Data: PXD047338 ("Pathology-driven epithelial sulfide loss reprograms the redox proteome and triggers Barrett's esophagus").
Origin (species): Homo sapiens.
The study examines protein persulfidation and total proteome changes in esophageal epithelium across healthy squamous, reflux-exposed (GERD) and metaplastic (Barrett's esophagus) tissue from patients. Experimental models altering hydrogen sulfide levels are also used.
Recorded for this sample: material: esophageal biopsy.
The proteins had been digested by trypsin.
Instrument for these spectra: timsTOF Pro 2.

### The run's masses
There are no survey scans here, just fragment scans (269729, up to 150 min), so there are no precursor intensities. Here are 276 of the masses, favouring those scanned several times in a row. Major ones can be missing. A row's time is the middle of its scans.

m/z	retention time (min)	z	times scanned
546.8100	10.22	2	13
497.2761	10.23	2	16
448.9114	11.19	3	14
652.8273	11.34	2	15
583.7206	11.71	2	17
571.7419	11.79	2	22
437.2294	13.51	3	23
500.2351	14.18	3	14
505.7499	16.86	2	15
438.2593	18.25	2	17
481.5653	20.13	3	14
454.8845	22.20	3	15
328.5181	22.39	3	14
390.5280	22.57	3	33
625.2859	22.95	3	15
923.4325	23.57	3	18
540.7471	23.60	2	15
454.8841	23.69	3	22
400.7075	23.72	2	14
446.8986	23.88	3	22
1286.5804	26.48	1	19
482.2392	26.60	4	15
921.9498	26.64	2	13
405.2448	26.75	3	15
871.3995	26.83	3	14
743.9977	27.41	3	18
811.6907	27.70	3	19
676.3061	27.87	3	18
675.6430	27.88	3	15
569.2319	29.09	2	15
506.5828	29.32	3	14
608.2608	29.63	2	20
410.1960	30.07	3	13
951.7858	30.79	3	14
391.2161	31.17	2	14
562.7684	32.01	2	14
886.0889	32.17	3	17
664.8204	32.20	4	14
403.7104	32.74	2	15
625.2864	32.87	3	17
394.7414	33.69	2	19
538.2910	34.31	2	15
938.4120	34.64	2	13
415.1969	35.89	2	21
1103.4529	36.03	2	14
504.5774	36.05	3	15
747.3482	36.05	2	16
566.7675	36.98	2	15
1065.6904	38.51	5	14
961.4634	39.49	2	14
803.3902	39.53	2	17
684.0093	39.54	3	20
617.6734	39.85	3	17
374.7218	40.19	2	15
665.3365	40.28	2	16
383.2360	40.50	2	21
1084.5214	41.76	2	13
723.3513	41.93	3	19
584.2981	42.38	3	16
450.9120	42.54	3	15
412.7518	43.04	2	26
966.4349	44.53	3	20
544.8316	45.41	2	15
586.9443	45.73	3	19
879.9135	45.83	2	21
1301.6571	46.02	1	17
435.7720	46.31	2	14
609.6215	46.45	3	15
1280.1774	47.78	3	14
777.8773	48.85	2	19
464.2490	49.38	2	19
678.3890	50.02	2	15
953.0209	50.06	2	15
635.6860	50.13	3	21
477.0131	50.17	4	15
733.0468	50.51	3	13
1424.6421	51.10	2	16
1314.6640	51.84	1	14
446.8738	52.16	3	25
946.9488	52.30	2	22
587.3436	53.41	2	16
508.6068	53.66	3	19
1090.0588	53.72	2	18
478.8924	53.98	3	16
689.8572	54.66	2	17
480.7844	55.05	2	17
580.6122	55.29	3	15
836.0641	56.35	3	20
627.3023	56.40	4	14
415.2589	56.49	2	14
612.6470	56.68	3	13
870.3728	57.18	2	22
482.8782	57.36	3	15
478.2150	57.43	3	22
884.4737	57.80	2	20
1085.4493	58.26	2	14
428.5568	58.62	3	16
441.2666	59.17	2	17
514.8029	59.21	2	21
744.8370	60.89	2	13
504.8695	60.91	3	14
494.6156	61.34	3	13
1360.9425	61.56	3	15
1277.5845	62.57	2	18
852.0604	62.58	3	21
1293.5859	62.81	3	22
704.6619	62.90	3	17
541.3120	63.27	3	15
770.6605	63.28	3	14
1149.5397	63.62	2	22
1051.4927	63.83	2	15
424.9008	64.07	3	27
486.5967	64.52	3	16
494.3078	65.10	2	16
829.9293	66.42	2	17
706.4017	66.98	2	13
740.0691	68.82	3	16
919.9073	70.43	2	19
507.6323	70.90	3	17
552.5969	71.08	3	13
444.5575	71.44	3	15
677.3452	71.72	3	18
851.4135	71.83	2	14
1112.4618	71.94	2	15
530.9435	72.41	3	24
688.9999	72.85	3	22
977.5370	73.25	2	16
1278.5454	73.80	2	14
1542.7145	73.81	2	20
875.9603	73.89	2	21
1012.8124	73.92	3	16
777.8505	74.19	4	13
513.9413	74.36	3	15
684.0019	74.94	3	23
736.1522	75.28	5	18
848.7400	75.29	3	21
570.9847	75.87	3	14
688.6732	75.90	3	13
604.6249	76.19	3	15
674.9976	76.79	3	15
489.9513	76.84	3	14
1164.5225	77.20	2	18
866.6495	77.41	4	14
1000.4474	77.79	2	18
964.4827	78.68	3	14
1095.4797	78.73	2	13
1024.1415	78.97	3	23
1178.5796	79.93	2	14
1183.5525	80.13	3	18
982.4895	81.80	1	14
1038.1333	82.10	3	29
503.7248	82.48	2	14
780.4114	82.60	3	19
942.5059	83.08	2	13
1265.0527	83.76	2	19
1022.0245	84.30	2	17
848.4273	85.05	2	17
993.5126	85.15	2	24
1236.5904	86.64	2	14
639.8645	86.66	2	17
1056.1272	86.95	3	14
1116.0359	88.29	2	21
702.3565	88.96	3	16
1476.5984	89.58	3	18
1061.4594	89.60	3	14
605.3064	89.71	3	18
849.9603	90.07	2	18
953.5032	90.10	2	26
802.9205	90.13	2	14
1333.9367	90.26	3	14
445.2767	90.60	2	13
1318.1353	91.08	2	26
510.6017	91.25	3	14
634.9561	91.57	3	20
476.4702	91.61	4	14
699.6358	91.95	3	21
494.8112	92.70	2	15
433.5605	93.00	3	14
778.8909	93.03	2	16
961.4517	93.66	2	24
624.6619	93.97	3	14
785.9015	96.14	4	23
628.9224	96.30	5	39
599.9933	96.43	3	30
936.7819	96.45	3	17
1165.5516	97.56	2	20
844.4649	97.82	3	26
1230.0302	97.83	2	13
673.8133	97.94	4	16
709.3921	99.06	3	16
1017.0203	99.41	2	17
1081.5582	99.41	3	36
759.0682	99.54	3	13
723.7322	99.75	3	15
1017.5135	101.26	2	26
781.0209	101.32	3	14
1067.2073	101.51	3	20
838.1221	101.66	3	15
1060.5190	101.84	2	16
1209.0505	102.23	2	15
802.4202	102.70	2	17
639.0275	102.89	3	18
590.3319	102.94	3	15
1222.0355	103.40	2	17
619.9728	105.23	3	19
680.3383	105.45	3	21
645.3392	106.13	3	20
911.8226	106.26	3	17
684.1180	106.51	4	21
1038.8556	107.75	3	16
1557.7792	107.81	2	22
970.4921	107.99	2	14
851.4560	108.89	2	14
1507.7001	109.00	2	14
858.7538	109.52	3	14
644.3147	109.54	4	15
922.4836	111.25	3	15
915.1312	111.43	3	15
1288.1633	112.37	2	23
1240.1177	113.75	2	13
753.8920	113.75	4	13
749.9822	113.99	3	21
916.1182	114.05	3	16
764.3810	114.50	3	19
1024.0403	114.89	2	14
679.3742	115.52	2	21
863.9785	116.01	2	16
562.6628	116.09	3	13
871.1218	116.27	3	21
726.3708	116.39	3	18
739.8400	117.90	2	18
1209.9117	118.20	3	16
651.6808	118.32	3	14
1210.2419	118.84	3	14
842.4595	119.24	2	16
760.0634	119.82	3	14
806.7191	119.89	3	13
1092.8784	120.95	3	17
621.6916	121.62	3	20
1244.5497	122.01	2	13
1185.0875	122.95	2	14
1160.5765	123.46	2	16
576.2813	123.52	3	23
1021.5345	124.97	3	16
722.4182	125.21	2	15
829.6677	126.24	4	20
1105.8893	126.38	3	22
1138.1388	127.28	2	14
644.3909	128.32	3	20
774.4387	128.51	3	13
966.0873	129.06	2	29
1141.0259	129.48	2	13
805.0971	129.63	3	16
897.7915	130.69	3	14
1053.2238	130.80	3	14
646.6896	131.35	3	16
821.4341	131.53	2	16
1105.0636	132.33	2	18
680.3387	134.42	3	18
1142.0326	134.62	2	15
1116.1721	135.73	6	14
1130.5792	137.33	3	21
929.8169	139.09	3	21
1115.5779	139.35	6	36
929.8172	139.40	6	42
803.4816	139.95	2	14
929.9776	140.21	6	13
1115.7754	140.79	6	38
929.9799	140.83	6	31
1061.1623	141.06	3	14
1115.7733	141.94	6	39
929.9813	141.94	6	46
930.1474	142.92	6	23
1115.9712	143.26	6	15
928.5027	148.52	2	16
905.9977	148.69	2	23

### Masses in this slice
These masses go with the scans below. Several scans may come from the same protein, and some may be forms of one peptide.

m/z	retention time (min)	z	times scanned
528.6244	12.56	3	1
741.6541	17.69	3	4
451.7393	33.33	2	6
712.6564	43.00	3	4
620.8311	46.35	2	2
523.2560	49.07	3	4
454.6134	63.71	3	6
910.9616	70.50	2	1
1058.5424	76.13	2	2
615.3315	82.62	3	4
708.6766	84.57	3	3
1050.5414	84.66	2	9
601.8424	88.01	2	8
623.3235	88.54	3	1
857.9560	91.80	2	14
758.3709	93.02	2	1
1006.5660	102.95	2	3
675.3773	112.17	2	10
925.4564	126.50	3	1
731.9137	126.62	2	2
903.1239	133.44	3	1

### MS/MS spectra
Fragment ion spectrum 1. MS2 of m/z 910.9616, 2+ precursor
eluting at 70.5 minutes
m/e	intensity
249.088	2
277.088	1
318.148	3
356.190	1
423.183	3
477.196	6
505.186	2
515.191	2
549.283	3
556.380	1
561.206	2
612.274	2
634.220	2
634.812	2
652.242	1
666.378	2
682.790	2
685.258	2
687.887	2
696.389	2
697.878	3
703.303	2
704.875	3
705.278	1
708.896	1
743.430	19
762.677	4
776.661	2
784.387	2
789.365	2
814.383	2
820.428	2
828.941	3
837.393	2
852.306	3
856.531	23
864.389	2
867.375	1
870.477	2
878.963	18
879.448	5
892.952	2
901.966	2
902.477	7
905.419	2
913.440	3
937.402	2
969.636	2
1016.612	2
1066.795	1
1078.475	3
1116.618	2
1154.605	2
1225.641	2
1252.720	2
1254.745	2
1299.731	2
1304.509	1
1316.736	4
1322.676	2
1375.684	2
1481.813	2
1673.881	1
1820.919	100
Match: M[Oxidation]EEVEAM[Oxidation]LLPETLKR
Est. probability: 0.99
Protein: Alpha-1-antichymotrypsin (SERPINA3, P01011)
Explained peaks:
m/z 743.430: y(6)
m/z 856.531: y(7)
m/z 1316.736: y(11)
m/z 1673.881: y(14)
m/z 277.088: b(2)
m/z 705.278: b(6)
m/z 852.306: b(7)
m/z 1078.475: b(9)
m/z 828.941: y(14)-NH3++
m/z 249.088: a(2)
m/z 878.963: parent-CH4SO++
m/z 901.966: parent-H2O++
m/z 1820.919: parent

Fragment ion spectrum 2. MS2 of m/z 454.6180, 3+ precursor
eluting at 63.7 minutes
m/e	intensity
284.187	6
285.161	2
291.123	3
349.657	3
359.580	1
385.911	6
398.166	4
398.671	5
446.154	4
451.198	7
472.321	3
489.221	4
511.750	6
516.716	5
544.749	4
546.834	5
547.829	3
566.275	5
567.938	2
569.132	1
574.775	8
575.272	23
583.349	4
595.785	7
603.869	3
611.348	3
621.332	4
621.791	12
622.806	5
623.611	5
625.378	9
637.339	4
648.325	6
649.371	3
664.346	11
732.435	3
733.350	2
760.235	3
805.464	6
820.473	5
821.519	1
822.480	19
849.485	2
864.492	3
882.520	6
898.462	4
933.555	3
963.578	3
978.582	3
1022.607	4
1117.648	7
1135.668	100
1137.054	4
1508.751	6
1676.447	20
Match: LLLLQHLWLGR
Est. probability: 0.60
Protein: Proline-rich protein 30 (PRR30, Q53SZ7), if the peptide is right
Explained peaks:
m/z 1022.607: y(8)
m/z 1135.668: y(9)

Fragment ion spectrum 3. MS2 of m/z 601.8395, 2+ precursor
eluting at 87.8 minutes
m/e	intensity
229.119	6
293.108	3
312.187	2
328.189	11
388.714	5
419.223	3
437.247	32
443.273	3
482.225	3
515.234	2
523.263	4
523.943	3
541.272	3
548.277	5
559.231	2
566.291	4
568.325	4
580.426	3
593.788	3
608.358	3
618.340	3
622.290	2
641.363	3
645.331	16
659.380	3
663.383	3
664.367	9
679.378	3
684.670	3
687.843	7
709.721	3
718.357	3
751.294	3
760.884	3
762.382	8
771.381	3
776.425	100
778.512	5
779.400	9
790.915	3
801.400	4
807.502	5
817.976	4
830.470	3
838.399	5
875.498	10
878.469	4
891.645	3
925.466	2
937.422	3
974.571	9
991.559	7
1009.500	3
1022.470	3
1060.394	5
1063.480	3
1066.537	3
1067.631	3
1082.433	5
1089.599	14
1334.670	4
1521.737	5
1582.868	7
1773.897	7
Match: IDVVPIEPHAL
Est. probability: 0.99
Protein: Interleukin-1 receptor antagonist protein (IL1RN, P18510)
Explained peaks:
m/z 437.247: y(4)
m/z 566.291: y(5)
m/z 679.378: y(6)
m/z 776.425: y(7)
m/z 388.714: y(7)++
m/z 875.498: y(8)
m/z 974.571: y(9)
m/z 1089.599: y(10)
m/z 229.119: b(2)
m/z 328.189: b(3)
m/z 548.277: y(5)-H2O
m/z 645.331: int(PIEPHA)

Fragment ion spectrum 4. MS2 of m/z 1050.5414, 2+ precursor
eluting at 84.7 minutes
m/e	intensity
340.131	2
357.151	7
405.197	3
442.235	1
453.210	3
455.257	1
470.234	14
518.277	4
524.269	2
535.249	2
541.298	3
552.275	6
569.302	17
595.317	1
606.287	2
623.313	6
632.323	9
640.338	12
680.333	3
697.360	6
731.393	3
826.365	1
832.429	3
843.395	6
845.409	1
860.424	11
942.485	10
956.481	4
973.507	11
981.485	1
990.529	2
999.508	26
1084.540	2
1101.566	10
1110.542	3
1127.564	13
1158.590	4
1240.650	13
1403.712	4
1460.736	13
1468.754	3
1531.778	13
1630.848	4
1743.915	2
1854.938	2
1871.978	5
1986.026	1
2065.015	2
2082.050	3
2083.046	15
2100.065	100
Match: NNQLVAGYLQGPNVNLEEK
Est. probability: 0.99
Protein: Interleukin-1 receptor antagonist protein (IL1RN, P18510)
Explained peaks:
m/z 405.197: y(3)
m/z 518.277: y(4)
m/z 632.323: y(5)
m/z 731.393: y(6)
m/z 942.485: y(8)
m/z 999.508: y(9)
m/z 1127.564: y(10)
m/z 1240.650: y(11)
m/z 1403.712: y(12)
m/z 1460.736: y(13)
m/z 1531.778: y(14)
m/z 1630.848: y(15)
m/z 1743.915: y(16)
m/z 1871.978: y(17)
m/z 1986.026: y(18)
m/z 357.151: b(3)
m/z 470.234: b(4)
m/z 569.302: b(5)
m/z 640.338: b(6)
m/z 697.360: b(7)
m/z 860.424: b(8)
m/z 973.507: b(9)
m/z 1101.566: b(10)
m/z 1158.590: b(11)
m/z 1468.754: b(14)
m/z 1110.542: y(10)-NH3
m/z 453.210: b(4)-NH3
m/z 552.275: b(5)-NH3
m/z 623.313: b(6)-NH3
m/z 680.333: b(7)-NH3
m/z 843.395: b(8)-NH3
m/z 956.481: b(9)-NH3
m/z 1084.540: b(10)-NH3
m/z 832.429: a(8)
m/z 2100.065: parent
m/z 455.257: int(NQLV)

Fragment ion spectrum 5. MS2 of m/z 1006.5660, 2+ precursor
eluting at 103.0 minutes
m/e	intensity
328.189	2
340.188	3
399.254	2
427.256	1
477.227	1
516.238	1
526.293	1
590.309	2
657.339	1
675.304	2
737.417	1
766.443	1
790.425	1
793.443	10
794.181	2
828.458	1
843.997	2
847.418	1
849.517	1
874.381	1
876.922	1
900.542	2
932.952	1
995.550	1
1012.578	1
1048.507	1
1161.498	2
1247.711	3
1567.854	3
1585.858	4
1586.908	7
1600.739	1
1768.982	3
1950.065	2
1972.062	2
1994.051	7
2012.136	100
Compared with scan 3, this peptide measures about 809.45 Da heavier. The peaks in common include scan 3's b(3). Moved by the same mass, divided by the ion's charge: that scan's y(7) to 1585.858 (y(15) here), y(7)++ to 793.443 (y(15)++ here).
Match: IDVVPIEPHALFLGIHGGK
Est. probability: 0.90
Protein: Interleukin-1 receptor antagonist protein (IL1RN, P18510)
Explained peaks:
m/z 828.458: y(8)
m/z 1012.578: y(10)
m/z 1585.858: y(15)
m/z 793.443: y(15)++
m/z 328.189: b(3)
m/z 427.256: b(4)
m/z 766.443: b(7)
m/z 995.550: y(10)-NH3
m/z 1567.854: y(15)-H2O
m/z 2012.136: parent

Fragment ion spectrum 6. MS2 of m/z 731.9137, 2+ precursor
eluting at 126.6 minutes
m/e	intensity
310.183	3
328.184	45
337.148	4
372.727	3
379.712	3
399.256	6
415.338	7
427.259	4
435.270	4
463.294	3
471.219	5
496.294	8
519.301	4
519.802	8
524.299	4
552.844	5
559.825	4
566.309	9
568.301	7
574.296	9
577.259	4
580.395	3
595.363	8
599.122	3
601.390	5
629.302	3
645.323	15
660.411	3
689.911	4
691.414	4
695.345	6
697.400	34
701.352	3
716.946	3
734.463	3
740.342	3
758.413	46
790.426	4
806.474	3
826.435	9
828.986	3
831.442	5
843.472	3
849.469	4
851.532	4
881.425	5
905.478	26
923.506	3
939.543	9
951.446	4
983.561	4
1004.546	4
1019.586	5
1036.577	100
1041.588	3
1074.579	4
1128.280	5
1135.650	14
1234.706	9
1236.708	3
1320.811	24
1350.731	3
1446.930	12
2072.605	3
Compared with scan 3, the neutral mass is about 260.15 Da heavier. Recurring here: scan 3's b(3). Shifted by that mass: that scan's y(4) to 697.400 (y(6) here), y(5) to 826.435 (y(7) here), y(6) to 939.543 (y(8) here), y(7) to 1036.577 (y(9) here), y(8) to 1135.650 (y(10) here).
Match: IDVVPIEPHALFL
Est. probability: 0.99
Protein: Interleukin-1 receptor antagonist protein (IL1RN, P18510)
Explained peaks:
m/z 463.294: y(4)
m/z 697.400: y(6)
m/z 826.435: y(7)
m/z 939.543: y(8)
m/z 1036.577: y(9)
m/z 1135.650: y(10)
m/z 1234.706: y(11)
m/z 328.184: b(3)
m/z 427.259: b(4)
m/z 524.299: b(5)
m/z 399.256: a(4)
m/z 566.309: int(PHALF)
m/z 574.296: int(PIEPH)

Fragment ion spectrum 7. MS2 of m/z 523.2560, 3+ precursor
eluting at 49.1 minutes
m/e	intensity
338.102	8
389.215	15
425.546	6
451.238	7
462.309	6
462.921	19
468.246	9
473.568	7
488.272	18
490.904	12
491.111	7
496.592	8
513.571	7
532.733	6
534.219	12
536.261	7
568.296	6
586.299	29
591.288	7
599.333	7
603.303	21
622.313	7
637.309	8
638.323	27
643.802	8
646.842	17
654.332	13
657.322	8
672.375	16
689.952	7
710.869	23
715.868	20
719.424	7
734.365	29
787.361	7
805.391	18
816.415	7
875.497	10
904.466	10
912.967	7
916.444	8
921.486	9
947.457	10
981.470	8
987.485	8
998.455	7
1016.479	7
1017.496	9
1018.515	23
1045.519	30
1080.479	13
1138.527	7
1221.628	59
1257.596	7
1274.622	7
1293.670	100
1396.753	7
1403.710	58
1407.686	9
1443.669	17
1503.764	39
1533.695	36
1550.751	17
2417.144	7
Match: M[Oxidation]QAFRIW[Oxidation]DVNQK
Est. probability: 0.90
Protein: Interleukin-1 receptor antagonist protein (IL1RN, P18510)
Explained peaks:
m/z 389.215: y(3)
m/z 603.303: y(5)
m/z 805.391: y(6)
m/z 1221.628: y(9)
m/z 646.842: y(10)++
m/z 710.869: y(11)++
m/z 1080.479: b(8)
m/z 787.361: y(6)-H2O
m/z 638.323: y(10)-NH3++
m/z 1403.710: y(11)-NH3
m/z 947.457: b(7)-H2O

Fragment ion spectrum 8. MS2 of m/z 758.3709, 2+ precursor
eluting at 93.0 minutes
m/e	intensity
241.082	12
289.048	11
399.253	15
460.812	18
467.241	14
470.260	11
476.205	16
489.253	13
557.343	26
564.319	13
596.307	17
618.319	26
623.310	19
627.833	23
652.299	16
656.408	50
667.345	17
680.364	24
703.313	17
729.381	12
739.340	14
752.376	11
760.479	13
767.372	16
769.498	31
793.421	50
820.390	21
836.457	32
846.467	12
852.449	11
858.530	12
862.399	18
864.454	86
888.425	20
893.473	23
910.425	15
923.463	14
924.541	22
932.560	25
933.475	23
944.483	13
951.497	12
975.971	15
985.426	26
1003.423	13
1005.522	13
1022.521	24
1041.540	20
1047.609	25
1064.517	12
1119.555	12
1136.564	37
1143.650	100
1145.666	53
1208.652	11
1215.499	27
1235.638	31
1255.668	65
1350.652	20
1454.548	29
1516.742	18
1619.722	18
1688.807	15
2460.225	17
Match: GTHVDLGLASANVDF
Est. probability: 0.99
Protein: Alpha-1-antichymotrypsin (SERPINA3, P01011)
Explained peaks:
m/z 652.299: y(6)
m/z 623.310: b(6)
m/z 793.421: b(8)
m/z 864.454: b(9)
m/z 951.497: b(10)
m/z 1022.521: b(11)
m/z 1136.564: b(12)
m/z 1235.638: b(13)
m/z 618.319: b(13)++
m/z 1350.652: b(14)
m/z 476.205: y(4)-H2O
m/z 933.475: b(10)-H2O
m/z 467.241: b(10)-H2O++
m/z 1119.555: b(12)-NH3
m/z 836.457: a(9)

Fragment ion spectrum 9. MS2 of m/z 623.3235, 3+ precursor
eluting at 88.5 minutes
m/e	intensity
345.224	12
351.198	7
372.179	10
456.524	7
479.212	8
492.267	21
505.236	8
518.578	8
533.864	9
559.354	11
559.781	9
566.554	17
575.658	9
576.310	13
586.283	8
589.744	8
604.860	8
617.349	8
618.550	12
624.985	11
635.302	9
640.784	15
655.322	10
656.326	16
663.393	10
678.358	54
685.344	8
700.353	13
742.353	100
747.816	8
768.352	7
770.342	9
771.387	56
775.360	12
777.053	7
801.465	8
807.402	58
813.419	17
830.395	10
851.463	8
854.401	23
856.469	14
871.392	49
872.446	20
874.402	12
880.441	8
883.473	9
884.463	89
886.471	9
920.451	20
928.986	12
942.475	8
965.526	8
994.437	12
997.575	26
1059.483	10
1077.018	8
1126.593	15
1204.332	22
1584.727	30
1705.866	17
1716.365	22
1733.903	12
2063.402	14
Match: AIEKVDDLLESYM[Oxidation]GIR
Est. probability: 0.90
Protein: PDZ domain-containing protein GIPC1 (GIPC1, O14908)
Explained peaks:
m/z 345.224: y(3)
m/z 492.267: y(4)
m/z 655.322: y(5)
m/z 742.353: y(6)
m/z 871.392: y(7)
m/z 771.387: b(7)
m/z 884.463: b(8)
m/z 997.575: b(9)
m/z 1126.593: b(10)
m/z 678.358: y(6)-CH4SO
m/z 807.402: y(7)-CH4SO

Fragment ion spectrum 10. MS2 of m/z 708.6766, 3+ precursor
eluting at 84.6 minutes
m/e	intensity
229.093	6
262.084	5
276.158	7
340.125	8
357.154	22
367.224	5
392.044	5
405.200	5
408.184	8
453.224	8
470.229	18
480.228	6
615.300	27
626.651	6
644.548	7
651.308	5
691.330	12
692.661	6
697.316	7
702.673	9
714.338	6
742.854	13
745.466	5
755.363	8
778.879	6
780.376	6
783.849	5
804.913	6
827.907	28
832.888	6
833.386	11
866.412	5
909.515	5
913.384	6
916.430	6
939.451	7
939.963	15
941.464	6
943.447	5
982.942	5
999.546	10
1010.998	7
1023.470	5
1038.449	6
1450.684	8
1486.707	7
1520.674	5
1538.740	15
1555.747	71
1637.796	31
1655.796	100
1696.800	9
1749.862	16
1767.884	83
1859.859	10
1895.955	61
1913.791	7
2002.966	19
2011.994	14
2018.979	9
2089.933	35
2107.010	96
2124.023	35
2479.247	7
Relative to scan 4, this peptide measures about 23.94 Da heavier. Shared peaks include that scan's b(3) and b(4). Moved by the same mass: scan 4's y(9) to 1023.470, y(14) to 1555.747, y(16) to 1767.884, y(17) to 1895.955.
Match: NNQLVAGYLQGPNVNLEEK plus an aluminium ion in place of three protons (+23.958 Da), site not determined
Est. probability: 0.90
Protein: Interleukin-1 receptor antagonist protein (IL1RN, P18510)
Explained peaks:
m/z 276.158: y(2)
m/z 755.363: y(6)
m/z 1023.470: y(9)
m/z 714.338: y(12)++
m/z 742.854: y(13)++
m/z 1555.747: y(14)
m/z 827.907: y(15)++
m/z 1767.884: y(16)
m/z 1895.955: y(17)
m/z 229.093: b(2)
m/z 357.154: b(3)
m/z 470.229: b(4)
m/z 1637.796: y(15)-NH3
m/z 1749.862: y(16)-H2O
m/z 939.963: y(17)-NH3++
m/z 340.125: b(3)-NH3
m/z 702.673: parent-H2O+++

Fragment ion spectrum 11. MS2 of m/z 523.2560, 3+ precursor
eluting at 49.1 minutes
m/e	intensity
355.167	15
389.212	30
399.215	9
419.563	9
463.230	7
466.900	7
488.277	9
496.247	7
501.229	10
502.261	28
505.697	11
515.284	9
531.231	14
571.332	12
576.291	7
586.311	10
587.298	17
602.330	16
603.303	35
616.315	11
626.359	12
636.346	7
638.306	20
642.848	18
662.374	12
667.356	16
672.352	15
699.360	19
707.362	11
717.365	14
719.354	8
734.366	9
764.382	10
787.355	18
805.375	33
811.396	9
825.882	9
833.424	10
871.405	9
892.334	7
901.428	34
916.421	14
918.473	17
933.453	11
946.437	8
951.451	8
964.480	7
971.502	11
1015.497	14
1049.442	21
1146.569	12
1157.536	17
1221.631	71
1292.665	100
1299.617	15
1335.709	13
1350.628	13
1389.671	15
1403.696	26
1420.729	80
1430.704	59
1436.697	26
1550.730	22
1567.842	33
Same precursor as scan 7 and at about the same time. Recurring here: scan 7's y(3), y(5), y(6) and y(9).
Match: M[Oxidation]QAFRIW[Oxidation]DVNQK
Est. probability: 0.90
Protein: Interleukin-1 receptor antagonist protein (IL1RN, P18510)
Explained peaks:
m/z 389.212: y(3)
m/z 488.277: y(4)
m/z 603.303: y(5)
m/z 805.375: y(6)
m/z 918.473: y(7)
m/z 1221.631: y(9)
m/z 1292.665: y(10)
m/z 1420.729: y(11)
m/z 787.355: y(6)-H2O
m/z 901.428: y(7)-NH3
m/z 1403.696: y(11)-NH3
m/z 638.306: b(10)-H2O++

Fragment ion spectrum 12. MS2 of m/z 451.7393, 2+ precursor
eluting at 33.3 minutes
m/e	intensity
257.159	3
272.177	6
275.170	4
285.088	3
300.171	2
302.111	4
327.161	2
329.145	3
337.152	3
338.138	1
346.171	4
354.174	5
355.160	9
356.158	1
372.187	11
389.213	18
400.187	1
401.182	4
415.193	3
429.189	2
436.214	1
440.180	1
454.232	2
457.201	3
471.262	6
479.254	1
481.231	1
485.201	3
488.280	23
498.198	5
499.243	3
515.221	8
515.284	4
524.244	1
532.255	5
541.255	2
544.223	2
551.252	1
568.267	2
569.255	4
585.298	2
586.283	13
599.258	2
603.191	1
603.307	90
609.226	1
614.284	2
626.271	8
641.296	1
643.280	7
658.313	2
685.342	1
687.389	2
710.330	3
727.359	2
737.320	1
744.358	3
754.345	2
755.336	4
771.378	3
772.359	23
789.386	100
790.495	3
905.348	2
Compared with scan 7, the neutral mass is about 665.28 Da lighter. Recurring here: scan 7's y(3) and y(5). Shifted by that mass: that scan's b(8) to 415.193 (b(3) here).
Match: IWDVNQK
Est. probability: 0.99
Protein: Interleukin-1 receptor antagonist protein (IL1RN, P18510)
Explained peaks:
m/z 275.170: y(2)
m/z 389.213: y(3)
m/z 488.280: y(4)
m/z 603.307: y(5)
m/z 789.386: y(6)
m/z 300.171: b(2)
m/z 415.193: b(3)
m/z 257.159: y(2)-H2O
m/z 372.187: y(3)-NH3
m/z 585.298: y(5)-H2O
m/z 586.283: y(5)-NH3
m/z 771.378: y(6)-H2O
m/z 772.359: y(6)-NH3
m/z 272.177: a(2)
m/z 302.111: int(WD)
m/z 329.145: int(DVN)
m/z 401.182: int(WDV)
m/z 457.201: int(DVNQ)
m/z 515.221: int(WDVN)

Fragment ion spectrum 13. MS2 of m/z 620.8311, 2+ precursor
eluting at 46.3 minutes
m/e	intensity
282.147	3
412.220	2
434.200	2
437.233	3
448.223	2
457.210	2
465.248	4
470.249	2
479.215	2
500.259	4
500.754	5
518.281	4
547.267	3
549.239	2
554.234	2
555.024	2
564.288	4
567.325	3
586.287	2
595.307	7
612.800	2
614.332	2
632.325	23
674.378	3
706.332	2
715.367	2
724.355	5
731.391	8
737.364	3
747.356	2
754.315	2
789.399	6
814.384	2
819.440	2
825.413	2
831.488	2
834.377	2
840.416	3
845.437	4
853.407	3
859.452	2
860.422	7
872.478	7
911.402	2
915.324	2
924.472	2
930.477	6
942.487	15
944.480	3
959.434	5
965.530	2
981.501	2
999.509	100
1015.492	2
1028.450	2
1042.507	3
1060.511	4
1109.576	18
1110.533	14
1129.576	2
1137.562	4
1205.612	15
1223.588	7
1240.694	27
Relative to scan 4, the neutral mass is about 859.42 Da lighter. Recurring here: scan 4's y(4), y(5), y(6), y(8) and y(9).
Match: LQGPNVNLEEK
Est. probability: 0.99
Protein: Interleukin-1 receptor antagonist protein (IL1RN, P18510)
Explained peaks:
m/z 518.281: y(4)
m/z 632.325: y(5)
m/z 731.391: y(6)
m/z 845.437: y(7)
m/z 942.487: y(8)
m/z 999.509: y(9)
m/z 500.259: y(9)++
m/z 564.288: y(10)++
m/z 924.472: y(8)-H2O
m/z 981.501: y(9)-H2O
m/z 1110.533: y(10)-NH3
m/z 282.147: b(3)-NH3
m/z 819.440: b(8)-NH3

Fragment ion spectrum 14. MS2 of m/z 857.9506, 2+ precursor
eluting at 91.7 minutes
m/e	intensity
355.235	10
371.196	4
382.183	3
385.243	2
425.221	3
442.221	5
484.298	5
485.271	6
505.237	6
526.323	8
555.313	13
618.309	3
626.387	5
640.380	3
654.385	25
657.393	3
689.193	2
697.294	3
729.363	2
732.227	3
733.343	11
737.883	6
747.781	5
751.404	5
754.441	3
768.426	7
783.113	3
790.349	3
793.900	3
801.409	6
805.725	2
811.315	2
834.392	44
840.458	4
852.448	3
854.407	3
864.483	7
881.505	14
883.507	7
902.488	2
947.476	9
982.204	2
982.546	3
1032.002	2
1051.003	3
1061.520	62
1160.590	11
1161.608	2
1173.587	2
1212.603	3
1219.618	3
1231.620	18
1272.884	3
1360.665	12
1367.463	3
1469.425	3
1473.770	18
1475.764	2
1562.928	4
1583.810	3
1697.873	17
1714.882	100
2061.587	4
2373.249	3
Match: LQLEAVNITDLSENR
Est. probability: 0.99
Protein: Interleukin-1 receptor antagonist protein (IL1RN, P18510)
Explained peaks:
m/z 505.237: y(4)
m/z 618.309: y(5)
m/z 733.343: y(6)
m/z 834.392: y(7)
m/z 947.476: y(8)
m/z 1061.520: y(9)
m/z 1160.590: y(10)
m/z 1231.620: y(11)
m/z 1360.665: y(12)
m/z 1473.770: y(13)
m/z 801.409: y(14)++
m/z 355.235: b(3)
m/z 555.313: b(5)
m/z 654.385: b(6)
m/z 768.426: b(7)
m/z 881.505: b(8)
m/z 982.546: b(9)
m/z 1583.810: y(14)-H2O
m/z 751.404: b(7)-NH3
m/z 864.483: b(8)-NH3
m/z 626.387: a(6)

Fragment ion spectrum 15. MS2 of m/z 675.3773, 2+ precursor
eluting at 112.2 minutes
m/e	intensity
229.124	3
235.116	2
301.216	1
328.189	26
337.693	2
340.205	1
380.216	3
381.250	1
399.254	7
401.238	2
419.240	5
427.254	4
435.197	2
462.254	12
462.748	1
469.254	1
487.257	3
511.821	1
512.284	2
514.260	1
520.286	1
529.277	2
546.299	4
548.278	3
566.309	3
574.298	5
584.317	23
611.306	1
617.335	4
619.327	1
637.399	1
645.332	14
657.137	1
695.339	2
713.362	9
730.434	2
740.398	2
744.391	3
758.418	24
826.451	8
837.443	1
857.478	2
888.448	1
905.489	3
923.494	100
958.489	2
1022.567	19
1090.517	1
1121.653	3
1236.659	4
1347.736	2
Relative to scan 6, this peptide measures about 113.07 Da lighter. The peaks in common include scan 6's b(3) and b(4). Moved by the same mass: scan 6's y(6) to 584.317 (y(5) here), y(7) to 713.362 (y(6) here), y(8) to 826.451 (y(7) here), y(9) to 923.494 (y(8) here), y(10) to 1022.567 (y(9) here).
Match: IDVVPIEPHALF
Est. probability: 0.99
Protein: Interleukin-1 receptor antagonist protein (IL1RN, P18510)
Explained peaks:
m/z 487.257: y(4)
m/z 584.317: y(5)
m/z 713.362: y(6)
m/z 826.451: y(7)
m/z 923.494: y(8)
m/z 462.254: y(8)++
m/z 1022.567: y(9)
m/z 1121.653: y(10)
m/z 1236.659: y(11)
m/z 328.189: b(3)
m/z 427.254: b(4)
m/z 637.399: b(6)
m/z 469.254: y(4)-H2O
m/z 695.339: y(6)-H2O
m/z 905.489: y(8)-H2O
m/z 419.240: int(PHAL)
m/z 435.197: int(EPHA)
m/z 574.298: int(PIEPH)
m/z 645.332: int(PIEPHA)

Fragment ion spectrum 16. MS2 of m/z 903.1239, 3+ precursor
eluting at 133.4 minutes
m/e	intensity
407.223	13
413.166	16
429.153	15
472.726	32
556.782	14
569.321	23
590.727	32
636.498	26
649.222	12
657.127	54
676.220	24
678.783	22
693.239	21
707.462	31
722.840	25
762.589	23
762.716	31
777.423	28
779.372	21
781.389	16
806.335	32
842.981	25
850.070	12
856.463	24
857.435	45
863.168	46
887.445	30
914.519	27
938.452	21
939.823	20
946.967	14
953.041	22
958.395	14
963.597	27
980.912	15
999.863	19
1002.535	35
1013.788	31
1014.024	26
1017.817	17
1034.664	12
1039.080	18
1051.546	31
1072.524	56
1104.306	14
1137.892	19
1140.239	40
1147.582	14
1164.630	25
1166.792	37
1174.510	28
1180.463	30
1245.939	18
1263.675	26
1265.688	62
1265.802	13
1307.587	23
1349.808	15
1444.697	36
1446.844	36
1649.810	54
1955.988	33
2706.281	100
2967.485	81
Match: FNRPFLM[Dioxidation]IIVPTDTQNIFFM[Oxidation]SK
Est. probability: 0.30
Other candidates: FNRPFLM[Dioxidation]IIVP[Oxidation]TDTQNIFFMSK (0.05)
Protein: Alpha-1-antichymotrypsin (SERPINA3, P01011), if the peptide is right
Explained peaks (best match):
m/z 1444.697: y(12)
m/z 722.840: y(12)++
m/z 938.452: b(7)
m/z 1051.546: b(8)
m/z 1164.630: b(9)
m/z 1263.675: b(10)
m/z 1147.582: b(9)-NH3

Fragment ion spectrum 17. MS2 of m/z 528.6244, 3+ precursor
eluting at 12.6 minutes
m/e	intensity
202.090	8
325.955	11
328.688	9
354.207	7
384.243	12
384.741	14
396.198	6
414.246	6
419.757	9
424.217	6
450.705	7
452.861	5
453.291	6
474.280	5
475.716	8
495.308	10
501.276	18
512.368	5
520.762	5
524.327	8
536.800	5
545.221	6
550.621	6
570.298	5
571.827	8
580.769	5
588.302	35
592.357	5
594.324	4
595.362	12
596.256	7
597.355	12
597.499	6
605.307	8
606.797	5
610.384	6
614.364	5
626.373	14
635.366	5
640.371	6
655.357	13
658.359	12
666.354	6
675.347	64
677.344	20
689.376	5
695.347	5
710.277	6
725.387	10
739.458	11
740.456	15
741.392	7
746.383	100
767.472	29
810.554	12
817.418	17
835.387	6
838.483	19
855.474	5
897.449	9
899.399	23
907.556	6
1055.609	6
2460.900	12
Match: RKPASGGLAASSSAPAR
Est. probability: 0.99
Protein: DNA mismatch repair protein Msh3 (MSH3, P20585)
Explained peaks:
m/z 414.246: y(4)
m/z 501.276: y(5)
m/z 588.302: y(6)
m/z 675.347: y(7)
m/z 746.383: y(8)
m/z 817.418: y(9)
m/z 453.291: b(4)
m/z 597.355: b(6)
m/z 838.483: b(9)
m/z 570.298: y(6)-H2O

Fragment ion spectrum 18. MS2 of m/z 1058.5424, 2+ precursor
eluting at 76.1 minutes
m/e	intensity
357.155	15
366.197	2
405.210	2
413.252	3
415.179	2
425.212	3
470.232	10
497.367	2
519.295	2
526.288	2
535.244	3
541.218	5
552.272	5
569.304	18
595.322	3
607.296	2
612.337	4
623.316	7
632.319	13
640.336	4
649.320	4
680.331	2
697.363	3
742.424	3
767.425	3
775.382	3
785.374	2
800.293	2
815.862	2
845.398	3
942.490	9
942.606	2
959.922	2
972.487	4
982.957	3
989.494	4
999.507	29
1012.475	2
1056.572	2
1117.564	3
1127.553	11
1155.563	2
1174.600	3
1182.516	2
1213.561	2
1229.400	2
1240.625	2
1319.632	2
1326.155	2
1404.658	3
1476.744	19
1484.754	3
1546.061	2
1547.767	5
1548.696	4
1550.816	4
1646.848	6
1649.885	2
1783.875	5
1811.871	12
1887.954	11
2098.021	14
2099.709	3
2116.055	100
Match: unknown

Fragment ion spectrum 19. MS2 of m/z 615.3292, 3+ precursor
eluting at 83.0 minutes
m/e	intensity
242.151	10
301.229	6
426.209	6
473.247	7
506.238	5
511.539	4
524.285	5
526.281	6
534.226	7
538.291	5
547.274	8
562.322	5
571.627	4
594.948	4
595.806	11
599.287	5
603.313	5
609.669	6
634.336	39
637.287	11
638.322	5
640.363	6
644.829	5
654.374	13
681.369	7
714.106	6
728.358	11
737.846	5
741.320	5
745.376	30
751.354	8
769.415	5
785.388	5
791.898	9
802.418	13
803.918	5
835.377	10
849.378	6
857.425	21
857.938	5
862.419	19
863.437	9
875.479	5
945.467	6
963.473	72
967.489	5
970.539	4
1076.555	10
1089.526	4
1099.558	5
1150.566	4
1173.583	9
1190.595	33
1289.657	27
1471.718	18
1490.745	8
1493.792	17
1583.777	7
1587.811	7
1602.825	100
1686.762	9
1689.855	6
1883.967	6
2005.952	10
Against scan 14, this peptide measures about 129.08 Da heavier. Recurring here: scan 14's b(6). Moved by the same mass: that scan's y(6) to 862.419 (y(7) here), y(7) to 963.473 (y(8) here), y(8) to 1076.555 (y(9) here), y(9) to 1190.595 (y(10) here), y(10) to 1289.657 (y(11) here).
Match: LQLEAVNITDLSEN[Deamidated]RK
Est. probability: 0.95
Protein: Interleukin-1 receptor antagonist protein (IL1RN, P18510)
Explained peaks:
m/z 547.274: y(4)
m/z 862.419: y(7)
m/z 963.473: y(8)
m/z 1076.555: y(9)
m/z 1190.595: y(10)
m/z 595.806: y(10)++
m/z 1289.657: y(11)
m/z 745.376: y(13)++
m/z 1602.825: y(14)
m/z 242.151: b(2)
m/z 654.374: b(6)
m/z 945.467: y(8)-H2O
m/z 1173.583: y(10)-NH3
m/z 1471.718: y(13)-H2O
m/z 857.425: y(15)-NH3++
m/z 538.291: b(5)-NH3

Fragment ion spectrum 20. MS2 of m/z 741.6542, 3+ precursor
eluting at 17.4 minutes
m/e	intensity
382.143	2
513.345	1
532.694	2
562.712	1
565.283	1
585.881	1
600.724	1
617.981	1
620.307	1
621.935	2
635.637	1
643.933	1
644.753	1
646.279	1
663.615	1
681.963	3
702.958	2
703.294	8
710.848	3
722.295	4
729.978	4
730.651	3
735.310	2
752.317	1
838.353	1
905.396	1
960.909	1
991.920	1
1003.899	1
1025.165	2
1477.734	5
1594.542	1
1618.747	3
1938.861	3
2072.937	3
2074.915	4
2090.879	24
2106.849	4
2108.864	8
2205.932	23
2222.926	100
Match: not identified

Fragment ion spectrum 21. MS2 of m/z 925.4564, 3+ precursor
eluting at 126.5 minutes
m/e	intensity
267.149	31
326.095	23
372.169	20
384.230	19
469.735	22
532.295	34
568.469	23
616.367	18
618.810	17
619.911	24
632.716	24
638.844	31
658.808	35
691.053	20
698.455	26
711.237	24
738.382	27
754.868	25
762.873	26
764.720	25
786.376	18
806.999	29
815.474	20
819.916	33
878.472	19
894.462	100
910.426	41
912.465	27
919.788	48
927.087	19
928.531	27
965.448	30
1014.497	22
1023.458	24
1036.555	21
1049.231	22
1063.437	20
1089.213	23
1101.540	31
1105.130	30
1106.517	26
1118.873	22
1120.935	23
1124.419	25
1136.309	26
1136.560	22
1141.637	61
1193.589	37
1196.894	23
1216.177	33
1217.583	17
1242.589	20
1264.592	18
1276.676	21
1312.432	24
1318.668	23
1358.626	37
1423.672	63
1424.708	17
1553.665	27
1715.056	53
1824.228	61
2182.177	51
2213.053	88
Match: [Gln->pyro-Glu]-QLAELNKNPVEGFSAGLIDDNDLYR
Est. probability: 0.90
Protein: Ubiquitin-conjugating enzyme E2 G1 (UBE2G1, P62253)
Explained peaks:
m/z 1023.458: y(8)
m/z 1136.560: y(9)
m/z 1193.589: y(10)
m/z 1264.592: y(11)
m/z 894.462: b(8)
m/z 1276.676: b(12)
m/z 819.916: b(16)++
m/z 919.788: parent-NH3+++

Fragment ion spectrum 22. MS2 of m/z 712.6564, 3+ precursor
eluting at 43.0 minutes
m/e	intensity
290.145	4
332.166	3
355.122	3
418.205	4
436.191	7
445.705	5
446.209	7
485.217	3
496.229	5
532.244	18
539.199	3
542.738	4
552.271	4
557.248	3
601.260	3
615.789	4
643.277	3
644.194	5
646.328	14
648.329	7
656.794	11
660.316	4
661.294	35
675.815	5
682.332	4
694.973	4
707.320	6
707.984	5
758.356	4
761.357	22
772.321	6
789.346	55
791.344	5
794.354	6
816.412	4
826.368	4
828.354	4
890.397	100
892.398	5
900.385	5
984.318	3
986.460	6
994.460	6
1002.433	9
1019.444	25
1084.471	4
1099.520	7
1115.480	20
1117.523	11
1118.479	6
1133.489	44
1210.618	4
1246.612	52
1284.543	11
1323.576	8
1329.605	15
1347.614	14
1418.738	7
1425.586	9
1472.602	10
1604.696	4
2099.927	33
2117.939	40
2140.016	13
Match: HPNSPLDEENLTQENQDR
Est. probability: 0.99
Protein: Alpha-1-antichymotrypsin (SERPINA3, P01011)
Explained peaks:
m/z 290.145: y(2)
m/z 418.205: y(3)
m/z 532.244: y(4)
m/z 661.294: y(5)
m/z 789.346: y(6)
m/z 1117.523: y(9)
m/z 436.191: b(4)
m/z 646.328: b(6)
m/z 761.357: b(7)
m/z 890.397: b(8)
m/z 445.705: b(8)++
m/z 1019.444: b(9)
m/z 1133.489: b(10)
m/z 1347.614: b(12)
m/z 1604.696: b(14)
m/z 643.277: y(5)-H2O
m/z 772.321: y(6)-NH3
m/z 986.460: y(8)-NH3
m/z 1099.520: y(9)-H2O
m/z 1472.602: y(12)-H2O
m/z 1002.433: b(9)-NH3
m/z 1115.480: b(10)-H2O
m/z 1329.605: b(12)-H2O
m/z 794.354: b(14)-NH3++

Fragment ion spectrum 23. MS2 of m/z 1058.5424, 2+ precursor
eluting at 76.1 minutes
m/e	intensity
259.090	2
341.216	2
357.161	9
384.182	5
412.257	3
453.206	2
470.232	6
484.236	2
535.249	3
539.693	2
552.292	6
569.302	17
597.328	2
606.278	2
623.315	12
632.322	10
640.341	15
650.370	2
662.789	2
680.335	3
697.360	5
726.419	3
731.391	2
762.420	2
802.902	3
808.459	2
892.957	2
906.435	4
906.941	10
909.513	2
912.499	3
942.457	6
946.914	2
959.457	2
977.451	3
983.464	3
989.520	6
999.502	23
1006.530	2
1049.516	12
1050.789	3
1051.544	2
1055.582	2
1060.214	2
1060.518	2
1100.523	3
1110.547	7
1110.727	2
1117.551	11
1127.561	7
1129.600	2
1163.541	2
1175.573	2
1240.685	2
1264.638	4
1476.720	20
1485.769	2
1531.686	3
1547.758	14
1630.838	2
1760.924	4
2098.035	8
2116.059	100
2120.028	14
Match: unidentified

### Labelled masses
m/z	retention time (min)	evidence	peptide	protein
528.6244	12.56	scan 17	RKPASGGLAASSSAPAR	MSH3
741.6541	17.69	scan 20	unassigned	-
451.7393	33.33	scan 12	IWDVNQK	IL1RN
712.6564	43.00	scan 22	HPNSPLDEENLTQENQDR	SERPINA3
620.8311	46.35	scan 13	LQGPNVNLEEK	IL1RN
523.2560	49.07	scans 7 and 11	M[Oxidation]QAFRIW[Oxidation]DVNQK	IL1RN
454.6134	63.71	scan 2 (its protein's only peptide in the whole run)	LLLLQHLWLGR (uncertain)	PRR30, if the peptide is right (rests on one peptide)
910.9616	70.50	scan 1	M[Oxidation]EEVEAM[Oxidation]LLPETLKR	SERPINA3
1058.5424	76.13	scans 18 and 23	unassigned	-
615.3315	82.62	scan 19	LQLEAVNITDLSEN[Deamidated]RK	IL1RN
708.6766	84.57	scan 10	NNQLVAGYLQGPNVNLEEK with an aluminium ion in place of three protons (+23.958 Da); the site is not settled	IL1RN
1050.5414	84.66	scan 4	NNQLVAGYLQGPNVNLEEK	IL1RN
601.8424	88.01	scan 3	IDVVPIEPHAL	IL1RN
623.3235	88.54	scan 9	AIEKVDDLLESYM[Oxidation]GIR	GIPC1
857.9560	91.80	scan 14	LQLEAVNITDLSENR	IL1RN
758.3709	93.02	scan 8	GTHVDLGLASANVDF	SERPINA3
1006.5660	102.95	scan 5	IDVVPIEPHALFLGIHGGK	IL1RN
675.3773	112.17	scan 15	IDVVPIEPHALF	IL1RN
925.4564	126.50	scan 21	[Gln->pyro-Glu]-QLAELNKNPVEGFSAGLIDDNDLYR	UBE2G1
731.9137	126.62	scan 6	IDVVPIEPHALFL	IL1RN
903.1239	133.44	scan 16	FNRPFLM[Dioxidation]IIVPTDTQNIFFM[Oxidation]SK (only a guess)	SERPINA3, if the peptide is right

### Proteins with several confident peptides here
- Scans 1, 8 and 22: 3 peptides of Alpha-1-antichymotrypsin (SERPINA3, P01011). These scans cover residues 24-56 and 284-298 of its 423 residues. Scan 16 may belong here too.
- Scans 3, 4, 5, 6, 7, 10, 11, 12, 13, 14, 15 and 19: 10 peptides of Interleukin-1 receptor antagonist protein (IL1RN, P18510). These scans cover residues 35-46, 52-89 and 103-118 of its 177 residues.